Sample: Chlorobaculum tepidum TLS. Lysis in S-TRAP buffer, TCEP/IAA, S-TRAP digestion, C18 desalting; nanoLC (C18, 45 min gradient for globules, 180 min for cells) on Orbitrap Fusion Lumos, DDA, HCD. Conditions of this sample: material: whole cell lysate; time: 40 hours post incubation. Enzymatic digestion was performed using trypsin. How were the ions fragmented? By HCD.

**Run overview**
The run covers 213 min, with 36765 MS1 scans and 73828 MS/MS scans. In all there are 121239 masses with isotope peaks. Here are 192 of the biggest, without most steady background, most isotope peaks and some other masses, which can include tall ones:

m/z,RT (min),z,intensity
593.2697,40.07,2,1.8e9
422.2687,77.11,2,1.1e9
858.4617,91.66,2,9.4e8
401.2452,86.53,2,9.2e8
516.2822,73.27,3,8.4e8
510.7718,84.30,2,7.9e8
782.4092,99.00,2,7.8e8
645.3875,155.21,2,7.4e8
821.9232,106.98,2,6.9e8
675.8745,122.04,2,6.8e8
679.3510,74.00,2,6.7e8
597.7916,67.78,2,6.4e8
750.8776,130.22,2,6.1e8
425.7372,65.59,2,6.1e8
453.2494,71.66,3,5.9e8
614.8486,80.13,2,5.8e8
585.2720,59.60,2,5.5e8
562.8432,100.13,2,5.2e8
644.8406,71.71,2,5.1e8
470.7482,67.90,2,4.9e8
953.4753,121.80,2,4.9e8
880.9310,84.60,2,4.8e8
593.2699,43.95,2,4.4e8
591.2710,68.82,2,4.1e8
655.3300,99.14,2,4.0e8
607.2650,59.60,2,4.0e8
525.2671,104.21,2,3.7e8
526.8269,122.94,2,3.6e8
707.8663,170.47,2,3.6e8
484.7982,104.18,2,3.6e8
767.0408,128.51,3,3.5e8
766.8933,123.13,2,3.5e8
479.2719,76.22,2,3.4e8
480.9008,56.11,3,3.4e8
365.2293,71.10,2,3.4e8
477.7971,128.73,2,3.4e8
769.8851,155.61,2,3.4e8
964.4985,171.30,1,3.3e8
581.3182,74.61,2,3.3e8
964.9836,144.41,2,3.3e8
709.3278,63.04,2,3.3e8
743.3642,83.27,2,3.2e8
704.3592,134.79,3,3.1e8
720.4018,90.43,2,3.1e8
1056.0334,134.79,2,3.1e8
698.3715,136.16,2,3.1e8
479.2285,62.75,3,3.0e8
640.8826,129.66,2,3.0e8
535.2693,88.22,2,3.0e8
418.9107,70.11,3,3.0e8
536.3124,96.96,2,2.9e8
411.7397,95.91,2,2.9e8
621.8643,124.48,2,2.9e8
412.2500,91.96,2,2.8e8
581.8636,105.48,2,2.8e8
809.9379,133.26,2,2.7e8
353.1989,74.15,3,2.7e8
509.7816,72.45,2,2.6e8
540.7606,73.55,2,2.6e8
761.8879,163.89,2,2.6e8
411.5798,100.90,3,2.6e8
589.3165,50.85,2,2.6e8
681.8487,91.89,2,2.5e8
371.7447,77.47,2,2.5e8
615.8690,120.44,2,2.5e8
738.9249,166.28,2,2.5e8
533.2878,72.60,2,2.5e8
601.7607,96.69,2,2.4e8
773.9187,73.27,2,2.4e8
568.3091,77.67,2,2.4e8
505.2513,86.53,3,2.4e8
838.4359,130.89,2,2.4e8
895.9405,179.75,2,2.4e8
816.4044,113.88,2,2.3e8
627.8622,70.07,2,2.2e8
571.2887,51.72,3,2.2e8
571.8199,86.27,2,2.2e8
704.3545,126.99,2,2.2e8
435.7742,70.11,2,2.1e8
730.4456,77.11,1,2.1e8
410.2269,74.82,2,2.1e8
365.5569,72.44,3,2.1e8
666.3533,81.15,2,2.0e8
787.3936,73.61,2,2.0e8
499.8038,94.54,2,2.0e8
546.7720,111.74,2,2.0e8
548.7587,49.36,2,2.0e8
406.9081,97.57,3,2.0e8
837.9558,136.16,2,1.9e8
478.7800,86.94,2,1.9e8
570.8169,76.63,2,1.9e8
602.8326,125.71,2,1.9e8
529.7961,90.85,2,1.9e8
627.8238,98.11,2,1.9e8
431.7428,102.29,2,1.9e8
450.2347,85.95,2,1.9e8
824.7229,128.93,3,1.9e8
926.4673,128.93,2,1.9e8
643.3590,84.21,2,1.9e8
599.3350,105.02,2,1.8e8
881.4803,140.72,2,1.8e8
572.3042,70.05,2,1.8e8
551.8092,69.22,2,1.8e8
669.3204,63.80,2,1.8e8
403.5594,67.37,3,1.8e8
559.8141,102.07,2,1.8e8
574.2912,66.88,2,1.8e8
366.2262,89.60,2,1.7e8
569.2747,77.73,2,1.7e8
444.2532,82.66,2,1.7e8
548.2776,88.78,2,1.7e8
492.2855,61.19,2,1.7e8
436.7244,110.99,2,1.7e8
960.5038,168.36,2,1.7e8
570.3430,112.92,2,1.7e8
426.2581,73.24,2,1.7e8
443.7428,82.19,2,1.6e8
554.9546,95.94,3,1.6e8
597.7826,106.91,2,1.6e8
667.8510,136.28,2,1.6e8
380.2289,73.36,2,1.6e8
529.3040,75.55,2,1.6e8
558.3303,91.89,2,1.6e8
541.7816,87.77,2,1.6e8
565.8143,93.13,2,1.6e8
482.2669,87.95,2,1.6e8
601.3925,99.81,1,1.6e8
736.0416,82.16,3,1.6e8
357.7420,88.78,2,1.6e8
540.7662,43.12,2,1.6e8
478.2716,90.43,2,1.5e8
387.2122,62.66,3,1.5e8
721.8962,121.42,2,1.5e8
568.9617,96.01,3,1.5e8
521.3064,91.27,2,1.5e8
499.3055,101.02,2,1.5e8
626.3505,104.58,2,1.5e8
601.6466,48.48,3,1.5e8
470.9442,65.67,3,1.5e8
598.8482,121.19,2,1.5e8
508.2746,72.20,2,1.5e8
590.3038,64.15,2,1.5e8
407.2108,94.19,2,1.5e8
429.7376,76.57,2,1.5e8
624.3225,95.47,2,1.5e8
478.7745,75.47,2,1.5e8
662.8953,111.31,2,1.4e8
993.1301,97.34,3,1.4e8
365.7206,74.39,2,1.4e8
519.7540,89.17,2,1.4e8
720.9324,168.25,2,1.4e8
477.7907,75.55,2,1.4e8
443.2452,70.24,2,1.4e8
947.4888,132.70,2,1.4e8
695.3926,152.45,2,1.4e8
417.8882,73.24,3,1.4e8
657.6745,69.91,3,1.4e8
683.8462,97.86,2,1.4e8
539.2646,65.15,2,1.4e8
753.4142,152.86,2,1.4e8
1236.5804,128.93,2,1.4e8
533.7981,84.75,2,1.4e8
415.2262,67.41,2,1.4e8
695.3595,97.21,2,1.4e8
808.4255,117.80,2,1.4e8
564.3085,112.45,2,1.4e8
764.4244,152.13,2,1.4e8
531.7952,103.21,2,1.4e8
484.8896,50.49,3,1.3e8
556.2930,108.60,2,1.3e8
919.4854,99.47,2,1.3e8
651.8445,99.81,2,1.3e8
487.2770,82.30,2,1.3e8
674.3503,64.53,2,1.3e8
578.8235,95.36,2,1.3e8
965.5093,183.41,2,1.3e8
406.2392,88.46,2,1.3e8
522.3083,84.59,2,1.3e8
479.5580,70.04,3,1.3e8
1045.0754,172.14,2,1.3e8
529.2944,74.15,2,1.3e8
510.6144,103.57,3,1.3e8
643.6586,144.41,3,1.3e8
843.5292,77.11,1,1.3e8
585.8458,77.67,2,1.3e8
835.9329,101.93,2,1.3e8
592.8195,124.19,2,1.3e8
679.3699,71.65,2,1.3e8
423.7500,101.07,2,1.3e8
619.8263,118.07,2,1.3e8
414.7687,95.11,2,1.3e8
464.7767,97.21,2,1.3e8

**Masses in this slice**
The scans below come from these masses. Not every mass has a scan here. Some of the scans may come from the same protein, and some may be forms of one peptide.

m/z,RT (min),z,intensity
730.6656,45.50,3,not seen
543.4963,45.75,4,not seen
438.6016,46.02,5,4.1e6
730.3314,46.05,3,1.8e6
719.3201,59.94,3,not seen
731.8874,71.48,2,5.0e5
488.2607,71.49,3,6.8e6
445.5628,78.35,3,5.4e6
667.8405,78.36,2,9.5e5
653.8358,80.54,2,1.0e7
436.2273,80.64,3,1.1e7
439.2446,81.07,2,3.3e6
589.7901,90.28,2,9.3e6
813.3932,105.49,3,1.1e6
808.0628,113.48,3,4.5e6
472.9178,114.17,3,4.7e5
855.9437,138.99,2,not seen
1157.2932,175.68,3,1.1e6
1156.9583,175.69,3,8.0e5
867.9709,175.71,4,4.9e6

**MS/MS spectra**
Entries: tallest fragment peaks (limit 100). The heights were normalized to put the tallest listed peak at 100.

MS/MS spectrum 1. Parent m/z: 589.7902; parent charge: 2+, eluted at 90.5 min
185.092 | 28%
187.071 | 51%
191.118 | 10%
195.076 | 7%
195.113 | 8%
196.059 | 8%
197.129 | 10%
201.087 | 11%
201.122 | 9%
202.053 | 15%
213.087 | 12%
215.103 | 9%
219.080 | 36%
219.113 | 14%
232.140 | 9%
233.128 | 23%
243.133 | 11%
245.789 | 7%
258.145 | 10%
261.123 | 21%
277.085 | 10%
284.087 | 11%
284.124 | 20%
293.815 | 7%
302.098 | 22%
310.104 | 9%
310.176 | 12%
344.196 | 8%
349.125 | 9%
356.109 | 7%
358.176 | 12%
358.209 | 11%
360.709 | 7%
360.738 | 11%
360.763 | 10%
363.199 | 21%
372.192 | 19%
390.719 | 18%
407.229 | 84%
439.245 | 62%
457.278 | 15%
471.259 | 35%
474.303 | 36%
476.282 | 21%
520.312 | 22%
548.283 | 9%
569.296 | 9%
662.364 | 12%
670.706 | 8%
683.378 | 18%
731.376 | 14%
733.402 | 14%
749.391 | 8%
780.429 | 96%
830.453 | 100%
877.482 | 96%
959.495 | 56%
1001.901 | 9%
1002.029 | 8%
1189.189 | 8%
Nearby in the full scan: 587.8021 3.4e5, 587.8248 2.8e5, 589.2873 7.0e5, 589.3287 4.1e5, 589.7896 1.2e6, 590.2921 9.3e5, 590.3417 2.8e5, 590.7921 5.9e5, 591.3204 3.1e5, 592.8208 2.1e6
Rank 1: ADDPPYLPYK
Assignment confidence: 99%
Next best: none found
Protein: Alpha oxoglutarate ferredoxin oxidoreductase, alpha subunit (CT0163, Q8KG07)
Ions assigned: 187.07: b2, 284.09: b3-H2O, 302.10: b3, 310.18: y2, 358.18: internal PPY, 390.72: y6^2, 407.23: y3, 439.25: y7^2, 471.26: internal PPYL, 520.31: y4, 683.38: y5, 731.38: internal PPYLPY, 780.43: y6, 877.48: y7
Likely also present: AM[+15.9949]EPAWITSR (2+, m/z 589.29): 219.08: b2, 363.20: y3, 476.28: y4, 662.36: y5, 733.40: y6, 830.45: y7, 959.50: y8

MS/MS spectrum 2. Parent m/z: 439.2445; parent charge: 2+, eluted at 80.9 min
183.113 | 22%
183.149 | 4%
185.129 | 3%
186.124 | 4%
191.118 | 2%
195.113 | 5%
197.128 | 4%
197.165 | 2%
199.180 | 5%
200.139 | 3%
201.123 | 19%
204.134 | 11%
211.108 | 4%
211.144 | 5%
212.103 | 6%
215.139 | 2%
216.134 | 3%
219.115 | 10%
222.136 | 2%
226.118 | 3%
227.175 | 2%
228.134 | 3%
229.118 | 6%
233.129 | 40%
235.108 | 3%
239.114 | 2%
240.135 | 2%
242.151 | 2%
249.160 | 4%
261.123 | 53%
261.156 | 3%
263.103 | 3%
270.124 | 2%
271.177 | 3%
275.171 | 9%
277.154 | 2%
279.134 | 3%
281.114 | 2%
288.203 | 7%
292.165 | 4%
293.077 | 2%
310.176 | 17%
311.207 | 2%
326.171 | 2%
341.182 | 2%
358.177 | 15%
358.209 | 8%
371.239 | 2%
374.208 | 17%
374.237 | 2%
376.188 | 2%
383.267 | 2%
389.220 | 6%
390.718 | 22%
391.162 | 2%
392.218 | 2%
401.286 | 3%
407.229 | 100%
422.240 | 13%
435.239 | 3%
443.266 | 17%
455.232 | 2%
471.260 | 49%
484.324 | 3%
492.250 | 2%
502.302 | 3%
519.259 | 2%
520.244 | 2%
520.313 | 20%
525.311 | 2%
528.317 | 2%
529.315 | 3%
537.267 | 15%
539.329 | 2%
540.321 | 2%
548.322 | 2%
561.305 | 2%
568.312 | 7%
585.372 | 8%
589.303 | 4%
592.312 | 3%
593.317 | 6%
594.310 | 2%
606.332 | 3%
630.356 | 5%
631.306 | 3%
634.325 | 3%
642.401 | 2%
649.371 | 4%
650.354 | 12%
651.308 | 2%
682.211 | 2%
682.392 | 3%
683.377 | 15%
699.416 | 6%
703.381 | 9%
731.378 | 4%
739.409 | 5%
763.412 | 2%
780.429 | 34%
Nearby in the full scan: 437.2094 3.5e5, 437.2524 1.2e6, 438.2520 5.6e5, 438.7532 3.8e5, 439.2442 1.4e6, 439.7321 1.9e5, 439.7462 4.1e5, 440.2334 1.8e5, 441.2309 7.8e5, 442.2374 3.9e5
Compared with scan 1, the neutral mass is about 301.09 Da lighter. Shared peaks include scan 1's y2, y3, y4, y5, y6 and y6^2.
Rank 1: PPYLPYK
Assignment confidence: 99%
Next best: none found
Protein: Alpha oxoglutarate ferredoxin oxidoreductase, alpha subunit (CT0163, Q8KG07)
Ions assigned: 195.11: b2, 292.17: y2-H2O, 310.18: y2, 358.18: b3, 374.21: internal PYL, 389.22: y3-H2O, 390.72: y6^2, 407.23: y3, 443.27: a4, 471.26: b4, 502.30: y4-H2O, 520.31: y4, 537.27: internal YLPY, 540.32: a5, 568.31: b5, 634.33: internal PYLPY, 683.38: y5, 703.38: a6, 731.38: b6, 780.43: y6

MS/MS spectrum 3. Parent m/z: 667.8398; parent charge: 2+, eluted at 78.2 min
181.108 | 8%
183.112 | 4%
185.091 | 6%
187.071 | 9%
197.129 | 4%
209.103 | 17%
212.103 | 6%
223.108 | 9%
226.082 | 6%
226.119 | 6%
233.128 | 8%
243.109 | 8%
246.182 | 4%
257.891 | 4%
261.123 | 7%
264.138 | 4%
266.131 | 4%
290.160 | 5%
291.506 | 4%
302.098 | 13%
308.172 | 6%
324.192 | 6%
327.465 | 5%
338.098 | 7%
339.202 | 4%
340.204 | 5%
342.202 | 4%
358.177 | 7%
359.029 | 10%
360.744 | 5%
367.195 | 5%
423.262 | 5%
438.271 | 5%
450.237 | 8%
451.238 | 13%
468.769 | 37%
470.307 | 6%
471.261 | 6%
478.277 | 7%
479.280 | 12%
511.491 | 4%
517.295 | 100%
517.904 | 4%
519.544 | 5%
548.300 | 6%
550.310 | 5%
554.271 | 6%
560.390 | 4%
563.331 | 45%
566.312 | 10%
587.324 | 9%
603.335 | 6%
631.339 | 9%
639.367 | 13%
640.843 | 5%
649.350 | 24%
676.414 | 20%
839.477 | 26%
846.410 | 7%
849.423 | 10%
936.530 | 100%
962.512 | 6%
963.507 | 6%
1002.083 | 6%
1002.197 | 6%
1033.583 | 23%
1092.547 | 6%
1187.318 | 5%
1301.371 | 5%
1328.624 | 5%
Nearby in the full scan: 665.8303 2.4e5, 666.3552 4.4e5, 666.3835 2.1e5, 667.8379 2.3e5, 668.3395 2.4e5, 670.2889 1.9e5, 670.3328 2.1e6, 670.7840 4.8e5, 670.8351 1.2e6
Compared with scan 1, the neutral mass is about 156.10 Da heavier. The peaks in common include that scan's b2 and b3. Shifted by that mass, divided by the ion's charge: that scan's y3 to 563.33 (y4 here), y4 to 676.41 (y5 here), y5 to 839.48 (y6 here), y6 to 936.53 (y7 here), y6^2 to 468.77 (y7^2 here).
Rank 1: ADDPPYLPYKR
Assignment confidence: 99%
Next best: none found
Protein: Alpha oxoglutarate ferredoxin oxidoreductase, alpha subunit (CT0163, Q8KG07)
Ions assigned: 187.07: b2, 233.13: internal PY-CO, 261.12: internal PY, 302.10: b3, 358.18: internal PPY, 468.77: y7^2, 471.26: internal PPYL, 517.30: y8^2, 563.33: y4, 676.41: y5, 839.48: y6, 936.53: y7, 1033.58: y8

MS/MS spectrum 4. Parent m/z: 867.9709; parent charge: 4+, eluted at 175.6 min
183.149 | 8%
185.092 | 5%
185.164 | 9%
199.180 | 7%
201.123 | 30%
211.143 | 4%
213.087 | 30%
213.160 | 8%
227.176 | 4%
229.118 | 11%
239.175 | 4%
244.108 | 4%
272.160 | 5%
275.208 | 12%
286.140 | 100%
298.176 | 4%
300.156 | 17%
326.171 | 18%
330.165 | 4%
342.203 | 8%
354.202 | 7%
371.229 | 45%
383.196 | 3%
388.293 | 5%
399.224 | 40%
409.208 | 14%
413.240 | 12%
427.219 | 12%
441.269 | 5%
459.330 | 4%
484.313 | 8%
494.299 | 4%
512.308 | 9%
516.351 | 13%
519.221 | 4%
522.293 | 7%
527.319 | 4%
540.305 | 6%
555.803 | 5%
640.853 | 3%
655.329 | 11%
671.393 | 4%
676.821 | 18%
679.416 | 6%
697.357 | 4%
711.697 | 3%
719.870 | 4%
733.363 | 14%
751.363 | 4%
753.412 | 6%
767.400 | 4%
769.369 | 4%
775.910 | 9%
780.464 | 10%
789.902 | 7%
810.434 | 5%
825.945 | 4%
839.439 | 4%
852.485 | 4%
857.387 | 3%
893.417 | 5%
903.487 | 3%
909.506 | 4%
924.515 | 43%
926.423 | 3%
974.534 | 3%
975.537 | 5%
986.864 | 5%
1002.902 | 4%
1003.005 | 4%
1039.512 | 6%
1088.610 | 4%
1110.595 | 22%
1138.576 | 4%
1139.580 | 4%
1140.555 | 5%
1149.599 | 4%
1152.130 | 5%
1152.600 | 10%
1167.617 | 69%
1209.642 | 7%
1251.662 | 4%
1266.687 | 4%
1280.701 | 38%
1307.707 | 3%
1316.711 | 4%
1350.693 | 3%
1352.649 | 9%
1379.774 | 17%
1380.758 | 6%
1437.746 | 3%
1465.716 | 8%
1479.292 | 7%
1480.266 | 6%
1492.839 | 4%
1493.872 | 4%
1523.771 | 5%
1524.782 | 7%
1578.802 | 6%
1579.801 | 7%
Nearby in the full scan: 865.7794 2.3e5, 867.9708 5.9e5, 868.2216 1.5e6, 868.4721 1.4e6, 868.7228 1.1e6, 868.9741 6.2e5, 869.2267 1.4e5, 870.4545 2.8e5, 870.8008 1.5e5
Rank 1: VADIIPDLTIDNGPEKGDLLVLGWGSTYGAIKK
Assignment confidence: 99%
Next best: none found
Protein: Alpha oxoglutarate ferredoxin oxidoreductase, alpha subunit (CT0163, Q8KG07)
Ions assigned: 183.15: internal IP-CO, 185.09: internal PD-CO, 185.16: internal LV-CO, 199.18: internal II-CO, 201.12: internal DI-CO, 211.14: internal IP, 213.09: internal PD, 213.16: internal LV, 227.18: internal II, 229.12: internal DI, 244.11: internal GW, 275.21: y2, 286.14: b3, 300.16: internal ADI, 326.17: internal IPD, 330.17: internal DLT, 342.20: internal DII, 371.23: a4, 388.29: y3, 399.22: b4, 413.24: internal ADII, 427.22: internal PDLT, 441.27: internal DLLV, 459.33: y4, 484.31: a5, 494.30: b5-H2O, 512.31: b5, 516.35: y5, 540.31: internal PDLTI, 555.80: y10^2, 640.85: y12^2, 655.33: internal PDLTID, 679.42: y6, 780.46: y7, 924.52: y9, 1110.60: y10, 1149.60: y11-H2O, 1152.13: y22^2, 1167.62: y11, 1209.64: y23^2, 1280.70: y12, 1307.71: y25-H2O^2, 1316.71: y25^2, 1379.77: y13, 1479.29: y28^2

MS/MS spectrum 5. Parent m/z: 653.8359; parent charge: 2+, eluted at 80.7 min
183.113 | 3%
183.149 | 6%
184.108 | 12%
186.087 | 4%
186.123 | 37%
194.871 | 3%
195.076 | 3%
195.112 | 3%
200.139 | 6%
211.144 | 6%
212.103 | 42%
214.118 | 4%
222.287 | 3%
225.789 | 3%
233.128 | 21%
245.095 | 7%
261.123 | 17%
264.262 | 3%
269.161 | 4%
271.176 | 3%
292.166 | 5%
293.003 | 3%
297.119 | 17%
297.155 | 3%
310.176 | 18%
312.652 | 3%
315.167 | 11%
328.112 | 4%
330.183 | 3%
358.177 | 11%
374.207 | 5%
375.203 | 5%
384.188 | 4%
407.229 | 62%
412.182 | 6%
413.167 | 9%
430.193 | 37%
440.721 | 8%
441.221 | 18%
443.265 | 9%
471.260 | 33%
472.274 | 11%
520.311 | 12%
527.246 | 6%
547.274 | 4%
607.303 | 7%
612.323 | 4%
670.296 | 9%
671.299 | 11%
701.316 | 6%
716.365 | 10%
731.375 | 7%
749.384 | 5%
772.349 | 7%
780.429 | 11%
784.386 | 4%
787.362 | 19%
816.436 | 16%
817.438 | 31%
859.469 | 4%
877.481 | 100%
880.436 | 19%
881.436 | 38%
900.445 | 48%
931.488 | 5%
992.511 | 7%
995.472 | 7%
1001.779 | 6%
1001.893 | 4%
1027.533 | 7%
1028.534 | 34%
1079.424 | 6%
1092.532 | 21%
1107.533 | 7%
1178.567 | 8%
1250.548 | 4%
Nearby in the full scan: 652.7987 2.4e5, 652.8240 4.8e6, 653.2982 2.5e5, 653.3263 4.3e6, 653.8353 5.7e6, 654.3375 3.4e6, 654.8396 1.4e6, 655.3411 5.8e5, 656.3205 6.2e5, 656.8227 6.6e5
Compared with scan 1, the neutral mass is about 128.09 Da heavier. Recurring here: that scan's y2, y3, y4, y6 and y7. Moved by the same mass: scan 1's b2 to 315.17 (b3 here), b3 to 430.19 (b4 here).
Rank 1: KADDPPYLPYK
Assignment confidence: 99%
Next best: none found
Protein: Alpha oxoglutarate ferredoxin oxidoreductase, alpha subunit (CT0163, Q8KG07)
Ions assigned: 183.11: b2-NH3, 200.14: b2, 292.17: y2-H2O, 297.16: b3-H2O, 310.18: y2, 312.65: b6^2, 315.17: b3, 328.11: internal DDP, 358.18: internal PPY, 374.21: internal PYL, 407.23: y3, 412.18: b4-H2O, 413.17: b4-NH3, 430.19: b4, 471.26: internal PPYL, 520.31: y4, 527.25: b5, 731.38: internal PPYLPY, 780.43: y6, 787.36: b7, 877.48: y7, 900.45: b8, 992.51: y8, 1107.53: y9, 1178.57: y10

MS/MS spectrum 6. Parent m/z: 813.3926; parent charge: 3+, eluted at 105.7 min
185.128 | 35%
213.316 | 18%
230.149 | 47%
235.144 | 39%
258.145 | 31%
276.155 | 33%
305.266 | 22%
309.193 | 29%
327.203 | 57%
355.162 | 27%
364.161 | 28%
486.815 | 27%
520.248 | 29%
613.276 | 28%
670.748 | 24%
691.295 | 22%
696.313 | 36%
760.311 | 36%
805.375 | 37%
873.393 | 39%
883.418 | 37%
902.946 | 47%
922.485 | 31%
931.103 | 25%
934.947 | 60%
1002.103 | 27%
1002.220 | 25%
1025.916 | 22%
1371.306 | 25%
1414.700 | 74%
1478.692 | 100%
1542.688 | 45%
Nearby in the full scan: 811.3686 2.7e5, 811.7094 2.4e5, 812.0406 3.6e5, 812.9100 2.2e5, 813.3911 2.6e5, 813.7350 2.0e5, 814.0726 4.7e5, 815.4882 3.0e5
Rank 1: GGPSTGLPTKPEQSDLLM[+15.9949]AM[+15.9949]YGR
Assignment confidence: 60%
Next best: something else (40%)
Protein: Alpha oxoglutarate ferredoxin oxidoreductase, alpha subunit (CT0163, Q8KG07), if the peptide is right
Ions assigned: 613.28: y5, 696.31: y6-CH4SO, 760.31: y6, 873.39: y7, 902.95: y16-CH4SO^2, 922.49: y8-CH4SO, 934.95: y16^2, 1478.69: y13-CH4SO, 1542.69: y13

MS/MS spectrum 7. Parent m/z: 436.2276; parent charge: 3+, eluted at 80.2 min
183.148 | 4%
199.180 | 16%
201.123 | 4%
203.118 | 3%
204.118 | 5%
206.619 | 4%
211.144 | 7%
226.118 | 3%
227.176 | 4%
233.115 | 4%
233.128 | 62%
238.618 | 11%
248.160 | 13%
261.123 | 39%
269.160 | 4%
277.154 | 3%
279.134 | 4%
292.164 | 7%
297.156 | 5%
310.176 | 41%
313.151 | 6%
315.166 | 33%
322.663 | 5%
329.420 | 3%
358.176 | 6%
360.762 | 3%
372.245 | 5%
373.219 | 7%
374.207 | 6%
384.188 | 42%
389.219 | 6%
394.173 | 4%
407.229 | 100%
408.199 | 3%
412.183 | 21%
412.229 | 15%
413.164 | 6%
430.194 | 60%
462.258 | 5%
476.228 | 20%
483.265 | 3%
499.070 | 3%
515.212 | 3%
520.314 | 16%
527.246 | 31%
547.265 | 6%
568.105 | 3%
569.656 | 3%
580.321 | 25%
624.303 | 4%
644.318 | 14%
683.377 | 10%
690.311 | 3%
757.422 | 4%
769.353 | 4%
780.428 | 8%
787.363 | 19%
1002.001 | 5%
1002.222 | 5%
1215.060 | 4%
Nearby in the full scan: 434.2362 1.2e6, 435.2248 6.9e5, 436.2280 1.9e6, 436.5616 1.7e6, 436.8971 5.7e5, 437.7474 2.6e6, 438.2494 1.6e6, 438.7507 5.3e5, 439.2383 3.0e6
Same neutral mass as scan 5, in a different charge state. Shared peaks include scan 5's b3, b4, b5, b7, y2, y3, y4 and y6.
Rank 1: KADDPPYLPYK
Assignment confidence: 99%
Next best: none found
Protein: Alpha oxoglutarate ferredoxin oxidoreductase, alpha subunit (CT0163, Q8KG07)
Ions assigned: 183.15: internal LP-CO, 204.12: y3^2, 211.14: internal LP, 233.13: internal PY-CO, 261.12: internal PY, 277.15: internal YL, 292.16: y2-H2O, 297.16: b3-H2O, 310.18: y2, 315.17: b3, 358.18: internal PPY, 374.21: internal PYL, 389.22: y3-H2O, 407.23: y3, 412.18: b4-H2O, 413.16: b4-NH3, 430.19: b4, 520.31: y4, 527.25: b5, 624.30: b6, 683.38: y5, 769.35: b7-H2O, 780.43: y6, 787.36: b7

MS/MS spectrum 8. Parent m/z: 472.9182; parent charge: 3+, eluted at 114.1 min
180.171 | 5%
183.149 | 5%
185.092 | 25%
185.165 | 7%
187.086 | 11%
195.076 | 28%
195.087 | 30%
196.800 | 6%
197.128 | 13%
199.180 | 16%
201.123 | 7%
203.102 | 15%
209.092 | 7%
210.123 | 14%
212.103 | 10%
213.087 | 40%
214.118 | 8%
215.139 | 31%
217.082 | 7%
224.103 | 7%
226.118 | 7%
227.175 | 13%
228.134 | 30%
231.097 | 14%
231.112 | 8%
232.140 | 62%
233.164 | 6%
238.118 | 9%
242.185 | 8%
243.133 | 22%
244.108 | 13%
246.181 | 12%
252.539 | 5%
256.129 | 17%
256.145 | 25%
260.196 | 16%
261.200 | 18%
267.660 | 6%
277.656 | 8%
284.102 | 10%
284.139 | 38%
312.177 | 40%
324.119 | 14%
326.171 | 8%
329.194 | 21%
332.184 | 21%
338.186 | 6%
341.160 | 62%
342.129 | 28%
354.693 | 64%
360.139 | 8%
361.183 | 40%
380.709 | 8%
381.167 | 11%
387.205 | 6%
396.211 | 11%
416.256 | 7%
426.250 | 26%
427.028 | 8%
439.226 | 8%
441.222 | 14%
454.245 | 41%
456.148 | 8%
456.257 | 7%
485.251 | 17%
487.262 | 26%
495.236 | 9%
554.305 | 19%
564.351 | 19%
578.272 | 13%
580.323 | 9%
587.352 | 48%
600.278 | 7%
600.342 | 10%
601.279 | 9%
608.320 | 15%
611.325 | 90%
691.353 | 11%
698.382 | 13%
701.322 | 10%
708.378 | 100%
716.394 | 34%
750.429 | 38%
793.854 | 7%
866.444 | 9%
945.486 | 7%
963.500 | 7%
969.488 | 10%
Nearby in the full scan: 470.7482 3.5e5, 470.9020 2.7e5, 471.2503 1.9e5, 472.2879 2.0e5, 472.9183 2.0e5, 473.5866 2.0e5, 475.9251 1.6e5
Rank 1: PWGIPGTPGLEHR
Assignment confidence: 99%
Next best: none found
Protein: Alpha oxoglutarate ferredoxin oxidoreductase, alpha subunit (CT0163, Q8KG07)
Ions assigned: 238.12: internal PGT-H2O, 256.13: internal PGT, 256.15: a2, 277.66: y4^2, 284.14: b2, 312.18: y2, 341.16: b3, 354.69: y6^2, 396.21: y7-H2O^2, 426.25: a4, 441.22: y3, 454.25: b4, 554.31: y4, 580.32: a6, 608.32: b6, 611.33: y5, 691.35: b7-H2O, 708.38: y6, 866.44: y8, 945.49: y9-H2O, 963.50: y9

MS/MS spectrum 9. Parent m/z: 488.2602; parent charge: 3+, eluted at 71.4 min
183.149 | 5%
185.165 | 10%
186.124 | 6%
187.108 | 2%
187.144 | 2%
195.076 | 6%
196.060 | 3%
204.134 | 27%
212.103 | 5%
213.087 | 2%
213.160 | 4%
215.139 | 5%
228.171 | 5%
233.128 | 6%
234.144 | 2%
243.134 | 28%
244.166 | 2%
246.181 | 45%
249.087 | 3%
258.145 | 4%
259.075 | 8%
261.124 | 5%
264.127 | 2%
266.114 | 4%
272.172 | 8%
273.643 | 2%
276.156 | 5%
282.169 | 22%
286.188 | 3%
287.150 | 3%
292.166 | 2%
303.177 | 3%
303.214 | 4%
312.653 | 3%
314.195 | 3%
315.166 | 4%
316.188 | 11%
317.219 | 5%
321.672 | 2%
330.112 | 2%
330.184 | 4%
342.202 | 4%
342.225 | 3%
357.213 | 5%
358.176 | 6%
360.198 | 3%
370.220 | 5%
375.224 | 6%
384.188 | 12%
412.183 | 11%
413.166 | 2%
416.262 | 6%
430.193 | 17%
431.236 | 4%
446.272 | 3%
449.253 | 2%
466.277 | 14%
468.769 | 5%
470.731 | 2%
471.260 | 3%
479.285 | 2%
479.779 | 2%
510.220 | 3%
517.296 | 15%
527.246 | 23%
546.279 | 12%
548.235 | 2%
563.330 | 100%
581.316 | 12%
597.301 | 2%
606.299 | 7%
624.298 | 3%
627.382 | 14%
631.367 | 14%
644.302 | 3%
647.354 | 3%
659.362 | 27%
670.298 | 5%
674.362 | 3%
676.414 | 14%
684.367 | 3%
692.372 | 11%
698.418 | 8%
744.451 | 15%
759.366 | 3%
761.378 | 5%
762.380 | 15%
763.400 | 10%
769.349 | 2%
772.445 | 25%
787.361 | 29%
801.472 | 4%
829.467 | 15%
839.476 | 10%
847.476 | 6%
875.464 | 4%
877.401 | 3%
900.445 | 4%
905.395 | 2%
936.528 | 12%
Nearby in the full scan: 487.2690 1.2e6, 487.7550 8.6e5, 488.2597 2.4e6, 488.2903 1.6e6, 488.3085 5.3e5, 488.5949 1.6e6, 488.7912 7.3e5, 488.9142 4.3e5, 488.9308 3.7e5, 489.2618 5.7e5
Compared with scan 3, the neutral mass is about 128.09 Da heavier. The peaks in common include that scan's y4, y5, y6, y7, y7^2 and y8^2. Shifted by that mass: that scan's b2 to 315.17 (b3 here), b3 to 430.19 (b4 here).
Rank 1: KADDPPYLPYKR
Assignment confidence: 99%
Next best: none found
Protein: Alpha oxoglutarate ferredoxin oxidoreductase, alpha subunit (CT0163, Q8KG07)
Ions assigned: 264.13: b5^2, 282.17: y4^2, 286.19: y2-NH3, 303.21: y2, 312.65: b6^2, 315.17: b3, 358.18: internal PPY, 412.18: b4-H2O, 413.17: b4-NH3, 430.19: b4, 449.25: y3-NH3, 466.28: y3, 468.77: y7^2, 471.26: internal PPYL, 510.22: b5-NH3, 517.30: y8^2, 527.25: b5, 563.33: y4, 624.30: b6, 676.41: y5, 759.37: a7, 769.35: b7-H2O, 787.36: b7, 839.48: y6, 900.45: b8, 936.53: y7
Likely also present: FRQNLLGK (2+, m/z 488.29): 204.13: y2, 317.22: y3, 546.28: b4, 659.36: b5, 772.45: b6, 829.47: b7

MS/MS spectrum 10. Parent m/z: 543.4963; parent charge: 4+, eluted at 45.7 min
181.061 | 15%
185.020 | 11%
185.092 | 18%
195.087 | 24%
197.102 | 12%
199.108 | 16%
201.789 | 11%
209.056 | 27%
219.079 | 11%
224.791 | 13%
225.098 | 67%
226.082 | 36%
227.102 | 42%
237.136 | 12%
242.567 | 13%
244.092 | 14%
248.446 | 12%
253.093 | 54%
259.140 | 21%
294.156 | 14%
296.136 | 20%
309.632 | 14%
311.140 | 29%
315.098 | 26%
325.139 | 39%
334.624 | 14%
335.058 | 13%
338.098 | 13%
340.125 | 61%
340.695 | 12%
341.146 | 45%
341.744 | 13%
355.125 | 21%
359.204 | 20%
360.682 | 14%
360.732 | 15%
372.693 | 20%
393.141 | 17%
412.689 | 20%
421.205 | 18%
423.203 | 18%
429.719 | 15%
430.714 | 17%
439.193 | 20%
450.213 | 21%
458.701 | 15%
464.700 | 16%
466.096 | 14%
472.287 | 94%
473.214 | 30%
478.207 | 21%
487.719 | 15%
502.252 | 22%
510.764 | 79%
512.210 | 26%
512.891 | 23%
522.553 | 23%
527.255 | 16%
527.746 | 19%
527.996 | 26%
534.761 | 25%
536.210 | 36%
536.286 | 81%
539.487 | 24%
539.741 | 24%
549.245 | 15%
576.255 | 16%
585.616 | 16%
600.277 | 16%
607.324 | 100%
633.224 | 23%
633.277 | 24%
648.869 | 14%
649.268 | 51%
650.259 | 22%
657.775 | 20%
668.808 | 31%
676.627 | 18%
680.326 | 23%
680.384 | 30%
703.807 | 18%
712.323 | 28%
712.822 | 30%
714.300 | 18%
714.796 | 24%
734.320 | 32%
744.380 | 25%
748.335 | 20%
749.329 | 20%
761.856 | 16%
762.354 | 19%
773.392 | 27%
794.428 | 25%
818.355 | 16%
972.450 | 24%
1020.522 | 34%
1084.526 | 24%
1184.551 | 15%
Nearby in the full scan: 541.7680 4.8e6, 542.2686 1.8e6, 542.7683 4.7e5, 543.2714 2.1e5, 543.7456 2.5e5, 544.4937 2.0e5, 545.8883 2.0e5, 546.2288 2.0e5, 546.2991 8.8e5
Rank 1: QNET[-18.0106]GHVSHDPENHALM[+15.9949]TR
Assignment confidence: 80%
Next best: QNE[-18.0106]TGHVSHDPENHALM[+15.9949]TR (5%); something else (15%)
Protein: Alpha oxoglutarate ferredoxin oxidoreductase, alpha subunit (CT0163, Q8KG07)
Ions assigned, taking the likeliest candidate: 225.10: b2-H2O, 226.08: b2-NH3, 259.14: y2-NH3, 294.16: internal GHV, 325.14: b6^2, 340.13: internal SHD, 340.70: y6-CH4SO^2, 341.15: internal PEN, 355.13: b3-NH3, 359.20: y3-CH4SO, 372.69: y6^2, 421.21: y7-NH3^2, 423.20: y3, 429.72: y7^2, 439.19: internal VSHD, 472.29: y4-CH4SO, 478.21: b9-NH3^2, 512.21: b5, 536.29: y4, 549.25: internal PENHA, 600.28: y10^2, 607.32: y5, 649.27: b6, 668.81: y11^2, 680.33: y12-CH4SO^2, 680.38: y6-CH4SO, 703.81: y12-NH3^2, 712.32: y12^2, 712.82: y12^2 iso1, 714.30: b13^2, 714.80: b13^2 iso1, 744.38: y6, 748.34: b7, 761.86: y13^2, 762.35: y13^2 iso1, 794.43: y7-CH4SO, 818.36: b15^2, 1020.52: y9-CH4SO, 1084.53: y9

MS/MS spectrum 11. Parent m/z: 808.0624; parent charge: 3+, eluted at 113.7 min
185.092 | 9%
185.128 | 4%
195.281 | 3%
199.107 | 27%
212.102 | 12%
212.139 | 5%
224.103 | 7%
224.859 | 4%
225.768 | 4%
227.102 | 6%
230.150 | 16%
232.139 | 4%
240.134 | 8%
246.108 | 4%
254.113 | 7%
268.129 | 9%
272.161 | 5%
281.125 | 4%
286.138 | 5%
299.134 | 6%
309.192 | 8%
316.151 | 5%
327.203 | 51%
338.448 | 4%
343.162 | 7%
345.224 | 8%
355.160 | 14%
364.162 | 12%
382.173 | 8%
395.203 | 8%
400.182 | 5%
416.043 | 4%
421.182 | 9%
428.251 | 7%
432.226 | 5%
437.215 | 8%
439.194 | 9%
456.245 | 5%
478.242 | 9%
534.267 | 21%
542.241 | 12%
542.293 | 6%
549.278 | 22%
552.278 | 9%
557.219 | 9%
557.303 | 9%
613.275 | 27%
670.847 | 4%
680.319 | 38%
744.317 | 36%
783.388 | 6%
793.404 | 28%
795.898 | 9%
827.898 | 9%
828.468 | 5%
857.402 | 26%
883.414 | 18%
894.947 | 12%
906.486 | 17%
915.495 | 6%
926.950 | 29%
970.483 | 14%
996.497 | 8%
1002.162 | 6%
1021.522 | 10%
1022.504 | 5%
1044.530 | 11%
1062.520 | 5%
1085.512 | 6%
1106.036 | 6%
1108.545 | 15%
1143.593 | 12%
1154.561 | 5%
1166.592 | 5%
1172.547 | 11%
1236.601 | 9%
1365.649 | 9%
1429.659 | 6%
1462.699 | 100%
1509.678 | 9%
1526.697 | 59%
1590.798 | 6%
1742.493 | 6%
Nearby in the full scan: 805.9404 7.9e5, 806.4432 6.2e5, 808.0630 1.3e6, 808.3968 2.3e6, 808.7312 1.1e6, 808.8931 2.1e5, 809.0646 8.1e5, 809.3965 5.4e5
Rank 1: GGPSTGLPTKPEQSDLLMAM[+15.9949]YGR
Assignment confidence: 99%
Next best: none found
Protein: Alpha oxoglutarate ferredoxin oxidoreductase, alpha subunit (CT0163, Q8KG07)
Ions assigned: 212.10: b3, 232.14: y2, 246.11: internal STG, 268.13: internal PST-H2O, 272.16: internal TGL, 281.13: b4-H2O, 286.14: internal PST, 299.13: b4, 309.19: internal PTK-H2O, 316.15: internal SDL, 327.20: internal PTK, 343.16: internal GPST, 355.16: internal PEQ, 382.17: b5-H2O, 395.20: y3, 400.18: b5, 439.19: b6-H2O, 456.25: internal TKPE, 478.24: y4-CH4SO, 542.24: y4, 549.28: y5-CH4SO, 552.28: b7-H2O, 557.22: internal PEQSD, 613.28: y5, 680.32: y6-CH4SO, 744.32: y6, 783.39: b16^2, 793.40: y7-CH4SO, 795.90: y14-CH4SO^2, 827.90: y14^2, 857.40: y7, 894.95: y16-CH4SO^2, 906.49: y8-CH4SO, 926.95: y16^2, 970.48: y8, 1062.52: y19^2, 1085.51: y9, 1106.04: y20^2, 1108.55: y10-CH4SO, 1154.56: y21^2, 1172.55: y10, 1236.60: y11-CH4SO, 1365.65: y12-CH4SO, 1429.66: y12, 1462.70: y13-CH4SO, 1509.68: y13-NH3, 1526.70: y13, 1590.80: y14-CH4SO

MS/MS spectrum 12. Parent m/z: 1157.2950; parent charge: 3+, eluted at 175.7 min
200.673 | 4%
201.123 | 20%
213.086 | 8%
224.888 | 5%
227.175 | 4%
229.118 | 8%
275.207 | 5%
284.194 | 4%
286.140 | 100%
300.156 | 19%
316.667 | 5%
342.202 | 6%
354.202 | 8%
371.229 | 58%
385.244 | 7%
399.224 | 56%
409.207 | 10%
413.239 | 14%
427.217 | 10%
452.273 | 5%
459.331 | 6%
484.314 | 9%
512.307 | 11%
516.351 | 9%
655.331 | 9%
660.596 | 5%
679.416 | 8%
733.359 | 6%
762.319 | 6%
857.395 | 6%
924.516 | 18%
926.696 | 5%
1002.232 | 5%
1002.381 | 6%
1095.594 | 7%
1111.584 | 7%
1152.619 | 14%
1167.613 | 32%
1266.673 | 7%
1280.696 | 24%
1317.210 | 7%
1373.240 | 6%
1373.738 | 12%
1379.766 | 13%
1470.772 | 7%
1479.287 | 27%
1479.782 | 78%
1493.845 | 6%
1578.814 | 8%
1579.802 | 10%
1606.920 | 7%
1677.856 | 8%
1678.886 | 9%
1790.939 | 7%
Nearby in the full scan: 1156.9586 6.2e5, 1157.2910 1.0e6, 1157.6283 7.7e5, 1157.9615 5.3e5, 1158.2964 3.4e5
Compared with scan 4, this peptide measures about 1.01 Da heavier. Shared peaks include scan 4's y2, y4, y5, y6, y9, y11, y12 and y13. Moved by the same mass, divided by the ion's charge: that scan's y22^2 to 1152.62, y25^2 to 1317.21, y28^2 to 1479.78.
Rank 1: VADIIPDLTIDN[+0.9840]GPEKGDLLVLGWGSTYGAIKK
Assignment confidence: 85%
Next best: something else (15%)
Protein: Alpha oxoglutarate ferredoxin oxidoreductase, alpha subunit (CT0163, Q8KG07)
Ions assigned: 201.12: internal DI-CO, 213.09: internal PD, 227.18: internal II, 229.12: internal DI, 275.21: y2, 286.14: b3, 300.16: internal ADI, 342.20: internal DII, 371.23: a4, 399.22: b4, 413.24: internal ADII, 427.22: internal PDLT, 459.33: y4, 484.31: a5, 512.31: b5, 516.35: y5, 655.33: internal PDLTID, 679.42: y6, 924.52: y9, 1095.59: b21^2, 1152.62: y22^2, 1167.61: y11, 1266.67: y24^2, 1280.70: y12, 1317.21: y25^2, 1373.74: y26^2, 1379.77: y13, 1470.77: y28-H2O^2, 1479.78: y28^2

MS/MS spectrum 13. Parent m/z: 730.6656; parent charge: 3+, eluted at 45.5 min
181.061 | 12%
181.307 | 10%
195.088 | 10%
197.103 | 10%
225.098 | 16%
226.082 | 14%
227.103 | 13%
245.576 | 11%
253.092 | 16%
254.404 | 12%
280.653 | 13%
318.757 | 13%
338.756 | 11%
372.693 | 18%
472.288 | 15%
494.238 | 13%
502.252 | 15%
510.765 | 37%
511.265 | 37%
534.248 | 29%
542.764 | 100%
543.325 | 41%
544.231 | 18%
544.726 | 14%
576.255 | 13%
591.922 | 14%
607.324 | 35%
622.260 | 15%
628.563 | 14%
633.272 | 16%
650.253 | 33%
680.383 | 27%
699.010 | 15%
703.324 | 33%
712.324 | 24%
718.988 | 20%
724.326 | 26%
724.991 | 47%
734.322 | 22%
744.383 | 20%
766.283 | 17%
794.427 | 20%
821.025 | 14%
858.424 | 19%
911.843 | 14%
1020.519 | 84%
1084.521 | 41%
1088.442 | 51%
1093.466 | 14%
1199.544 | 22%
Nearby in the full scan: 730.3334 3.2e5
Rank 1: QNETGHVSHDPENHALM[+15.9949]TR isolated at M+1
Assignment confidence: 90%
Next best: none found
Protein: Alpha oxoglutarate ferredoxin oxidoreductase, alpha subunit (CT0163, Q8KG07)
Ions assigned: 195.09: internal GH, 225.10: b2-H2O, 226.08: b2-NH3, 227.10: internal PE, 253.09: internal HD, 372.69: y6^2, 472.29: y4-CH4SO, 494.24: y8^2, 510.77: y9-CH4SO^2, 511.27: y9-CH4SO^2 iso1, 534.25: y9-NH3^2, 542.76: y9^2, 543.33: y5-CH4SO, 544.23: b10-H2O^2, 544.73: b10-NH3^2, 607.32: y5, 650.25: b6-NH3, 680.38: y6-CH4SO, 703.32: y12-H2O^2, 712.32: y12^2, 724.33: parent-H2O^3, 744.38: y6, 794.43: y7-CH4SO, 858.42: y7, 1020.52: y9-CH4SO, 1084.52: y9, 1088.44: b10-NH3, 1199.54: y10

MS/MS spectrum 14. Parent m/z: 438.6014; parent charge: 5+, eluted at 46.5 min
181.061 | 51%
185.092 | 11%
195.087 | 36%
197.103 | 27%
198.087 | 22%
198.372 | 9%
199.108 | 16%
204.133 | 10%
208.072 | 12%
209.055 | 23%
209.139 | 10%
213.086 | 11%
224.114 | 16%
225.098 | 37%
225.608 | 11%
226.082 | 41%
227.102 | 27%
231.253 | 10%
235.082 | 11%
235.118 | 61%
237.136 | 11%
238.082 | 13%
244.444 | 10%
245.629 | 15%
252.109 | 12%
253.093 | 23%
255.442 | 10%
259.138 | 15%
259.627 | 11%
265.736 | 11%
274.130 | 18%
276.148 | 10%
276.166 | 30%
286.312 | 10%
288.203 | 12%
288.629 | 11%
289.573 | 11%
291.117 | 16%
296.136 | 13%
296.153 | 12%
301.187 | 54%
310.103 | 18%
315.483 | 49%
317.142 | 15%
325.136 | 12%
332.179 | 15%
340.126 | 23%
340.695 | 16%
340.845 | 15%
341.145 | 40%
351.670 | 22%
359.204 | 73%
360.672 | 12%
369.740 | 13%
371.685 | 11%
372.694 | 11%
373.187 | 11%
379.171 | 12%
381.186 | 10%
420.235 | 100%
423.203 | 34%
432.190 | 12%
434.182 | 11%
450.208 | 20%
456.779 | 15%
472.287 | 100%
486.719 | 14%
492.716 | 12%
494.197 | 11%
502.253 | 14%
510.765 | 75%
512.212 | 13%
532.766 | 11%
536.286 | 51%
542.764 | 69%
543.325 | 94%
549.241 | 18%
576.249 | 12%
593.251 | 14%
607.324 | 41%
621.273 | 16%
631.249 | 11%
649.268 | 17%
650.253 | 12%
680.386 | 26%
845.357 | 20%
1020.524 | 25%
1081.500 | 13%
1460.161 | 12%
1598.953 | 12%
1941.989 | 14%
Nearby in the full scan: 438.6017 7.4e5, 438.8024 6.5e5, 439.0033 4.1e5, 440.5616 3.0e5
Rank 1: QNETGHVSHDPENHALM[+15.9949]TR
Assignment confidence: 90%
Next best: none found
Protein: Alpha oxoglutarate ferredoxin oxidoreductase, alpha subunit (CT0163, Q8KG07)
Ions assigned: 225.10: b2-H2O, 226.08: b2-NH3, 259.14: y2-NH3, 276.17: y2, 325.14: b6-H2O^2, 340.70: y6-CH4SO^2, 359.20: y3-CH4SO, 372.69: y6^2, 423.20: y3, 472.29: y4-CH4SO, 486.72: b9-H2O^2, 510.77: y9-CH4SO^2, 512.21: b5-H2O, 536.29: y4, 542.76: y9^2, 543.33: y5-CH4SO, 593.25: b11-NH3^2, 607.32: y5, 649.27: b6-H2O, 650.25: b6-NH3, 680.39: y6-CH4SO, 1020.52: y9-CH4SO

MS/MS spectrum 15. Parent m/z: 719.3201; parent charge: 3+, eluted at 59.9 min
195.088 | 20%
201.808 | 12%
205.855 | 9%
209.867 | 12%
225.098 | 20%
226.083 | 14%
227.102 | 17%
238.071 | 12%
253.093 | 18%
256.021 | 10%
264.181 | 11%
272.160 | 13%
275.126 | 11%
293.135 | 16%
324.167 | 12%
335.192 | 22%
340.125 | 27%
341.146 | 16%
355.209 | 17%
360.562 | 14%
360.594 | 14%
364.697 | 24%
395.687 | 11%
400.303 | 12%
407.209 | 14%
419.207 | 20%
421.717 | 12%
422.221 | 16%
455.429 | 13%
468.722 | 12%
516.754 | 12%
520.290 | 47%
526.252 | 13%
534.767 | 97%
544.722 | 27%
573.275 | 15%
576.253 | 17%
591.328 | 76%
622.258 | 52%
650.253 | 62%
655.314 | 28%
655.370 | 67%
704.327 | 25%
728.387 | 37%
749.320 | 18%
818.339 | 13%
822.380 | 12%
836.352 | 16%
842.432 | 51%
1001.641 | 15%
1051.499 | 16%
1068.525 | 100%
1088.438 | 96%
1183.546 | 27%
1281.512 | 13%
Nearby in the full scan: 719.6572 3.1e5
Rank 1: [-17.0265]-QNETGHVSHDPENHALMTR
Assignment confidence: 90%
Next best: none found
Protein: Alpha oxoglutarate ferredoxin oxidoreductase, alpha subunit (CT0163, Q8KG07)
Ions assigned: 195.09: internal GH, 225.10: internal SH, 226.08: b2, 227.10: internal PE, 253.09: internal HD, 324.17: internal HVS, 340.13: internal SHD, 341.15: internal PEN, 364.70: y6^2, 407.21: y3, 421.72: y7^2, 520.29: y4, 526.25: y9-NH3^2, 534.77: y9^2, 544.72: b10^2, 591.33: y5, 622.26: a6, 650.25: b6, 704.33: y12^2, 728.39: y6, 749.32: b7, 818.34: b8-H2O, 822.38: y14^2, 836.35: b8, 842.43: y7, 1051.50: y9-NH3, 1068.53: y9, 1088.44: b10, 1183.55: y10

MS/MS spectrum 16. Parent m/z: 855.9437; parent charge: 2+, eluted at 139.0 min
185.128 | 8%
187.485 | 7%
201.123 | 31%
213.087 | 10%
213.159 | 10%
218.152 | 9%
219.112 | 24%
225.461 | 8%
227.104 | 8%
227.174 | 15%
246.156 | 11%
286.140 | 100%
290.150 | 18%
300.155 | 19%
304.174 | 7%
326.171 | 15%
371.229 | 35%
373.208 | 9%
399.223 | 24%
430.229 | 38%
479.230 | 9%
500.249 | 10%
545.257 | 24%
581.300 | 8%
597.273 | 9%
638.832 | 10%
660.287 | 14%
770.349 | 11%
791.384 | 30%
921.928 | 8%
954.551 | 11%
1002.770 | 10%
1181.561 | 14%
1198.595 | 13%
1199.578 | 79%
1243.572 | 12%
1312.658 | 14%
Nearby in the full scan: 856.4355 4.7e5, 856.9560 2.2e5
Rank 1: VADIIPDLTIDN[+0.9840]GPEK
Assignment confidence: 90%
Next best: none found
Protein: Alpha oxoglutarate ferredoxin oxidoreductase, alpha subunit (CT0163, Q8KG07)
Ions assigned: 213.09: internal PD, 227.10: internal PE, 227.17: internal II, 286.14: b3, 300.16: internal ADI, 326.17: internal IPD, 371.23: a4, 373.21: y3, 399.22: b4, 430.23: y4, 545.26: y5, 660.29: y6, 1181.56: y11-H2O, 1199.58: y11, 1312.66: y12

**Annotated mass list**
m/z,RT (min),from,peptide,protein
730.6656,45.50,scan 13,QNETGHVSHDPENHALM[+15.9949]TR isolated at M+1,"Alpha oxoglutarate ferredoxin oxidoreductase, alpha subunit (Q8KG07)"
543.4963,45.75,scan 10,QNET[-18.0106]GHVSHDPENHALM[+15.9949]TR (site uncertain),"Alpha oxoglutarate ferredoxin oxidoreductase, alpha subunit (Q8KG07)"
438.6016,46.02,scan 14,QNETGHVSHDPENHALM[+15.9949]TR,"Alpha oxoglutarate ferredoxin oxidoreductase, alpha subunit (Q8KG07)"
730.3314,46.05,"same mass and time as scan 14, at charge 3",QNETGHVSHDPENHALM[+15.9949]TR,"Alpha oxoglutarate ferredoxin oxidoreductase, alpha subunit (Q8KG07)"
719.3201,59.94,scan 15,[-17.0265]-QNETGHVSHDPENHALMTR,"Alpha oxoglutarate ferredoxin oxidoreductase, alpha subunit (Q8KG07)"
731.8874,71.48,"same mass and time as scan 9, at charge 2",KADDPPYLPYKR,"Alpha oxoglutarate ferredoxin oxidoreductase, alpha subunit (Q8KG07)"
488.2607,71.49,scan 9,KADDPPYLPYKR,"Alpha oxoglutarate ferredoxin oxidoreductase, alpha subunit (Q8KG07)"
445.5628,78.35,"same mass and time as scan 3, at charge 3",ADDPPYLPYKR,"Alpha oxoglutarate ferredoxin oxidoreductase, alpha subunit (Q8KG07)"
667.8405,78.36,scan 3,ADDPPYLPYKR,"Alpha oxoglutarate ferredoxin oxidoreductase, alpha subunit (Q8KG07)"
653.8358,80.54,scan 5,KADDPPYLPYK,"Alpha oxoglutarate ferredoxin oxidoreductase, alpha subunit (Q8KG07)"
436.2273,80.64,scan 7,KADDPPYLPYK,"Alpha oxoglutarate ferredoxin oxidoreductase, alpha subunit (Q8KG07)"
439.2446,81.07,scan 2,PPYLPYK,"Alpha oxoglutarate ferredoxin oxidoreductase, alpha subunit (Q8KG07)"
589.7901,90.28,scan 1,ADDPPYLPYK,"Alpha oxoglutarate ferredoxin oxidoreductase, alpha subunit (Q8KG07)"
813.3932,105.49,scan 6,GGPSTGLPTKPEQSDLLM[+15.9949]AM[+15.9949]YGR (uncertain),"Alpha oxoglutarate ferredoxin oxidoreductase, alpha subunit (Q8KG07), if the peptide is right"
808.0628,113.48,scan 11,GGPSTGLPTKPEQSDLLMAM[+15.9949]YGR,"Alpha oxoglutarate ferredoxin oxidoreductase, alpha subunit (Q8KG07)"
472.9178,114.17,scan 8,PWGIPGTPGLEHR,"Alpha oxoglutarate ferredoxin oxidoreductase, alpha subunit (Q8KG07)"
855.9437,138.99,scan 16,VADIIPDLTIDN[+0.9840]GPEK,"Alpha oxoglutarate ferredoxin oxidoreductase, alpha subunit (Q8KG07)"
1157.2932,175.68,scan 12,VADIIPDLTIDN[+0.9840]GPEKGDLLVLGWGSTYGAIKK,"Alpha oxoglutarate ferredoxin oxidoreductase, alpha subunit (Q8KG07)"
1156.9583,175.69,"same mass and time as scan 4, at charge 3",VADIIPDLTIDNGPEKGDLLVLGWGSTYGAIKK,"Alpha oxoglutarate ferredoxin oxidoreductase, alpha subunit (Q8KG07)"
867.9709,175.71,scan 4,VADIIPDLTIDNGPEKGDLLVLGWGSTYGAIKK,"Alpha oxoglutarate ferredoxin oxidoreductase, alpha subunit (Q8KG07)"

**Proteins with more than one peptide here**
- Scans 1, 2, 3, 4, 5, 7, 8, 9, 10, 11, 12, 13, 14, 15 and 16: 10 peptides of Alpha oxoglutarate ferredoxin oxidoreductase, alpha subunit (CT0163, Q8KG07). These scans cover residues 353-375, 445-456, 463-475, 482-500 and 509-541 of its 627 residues. Scan 6 may belong here too.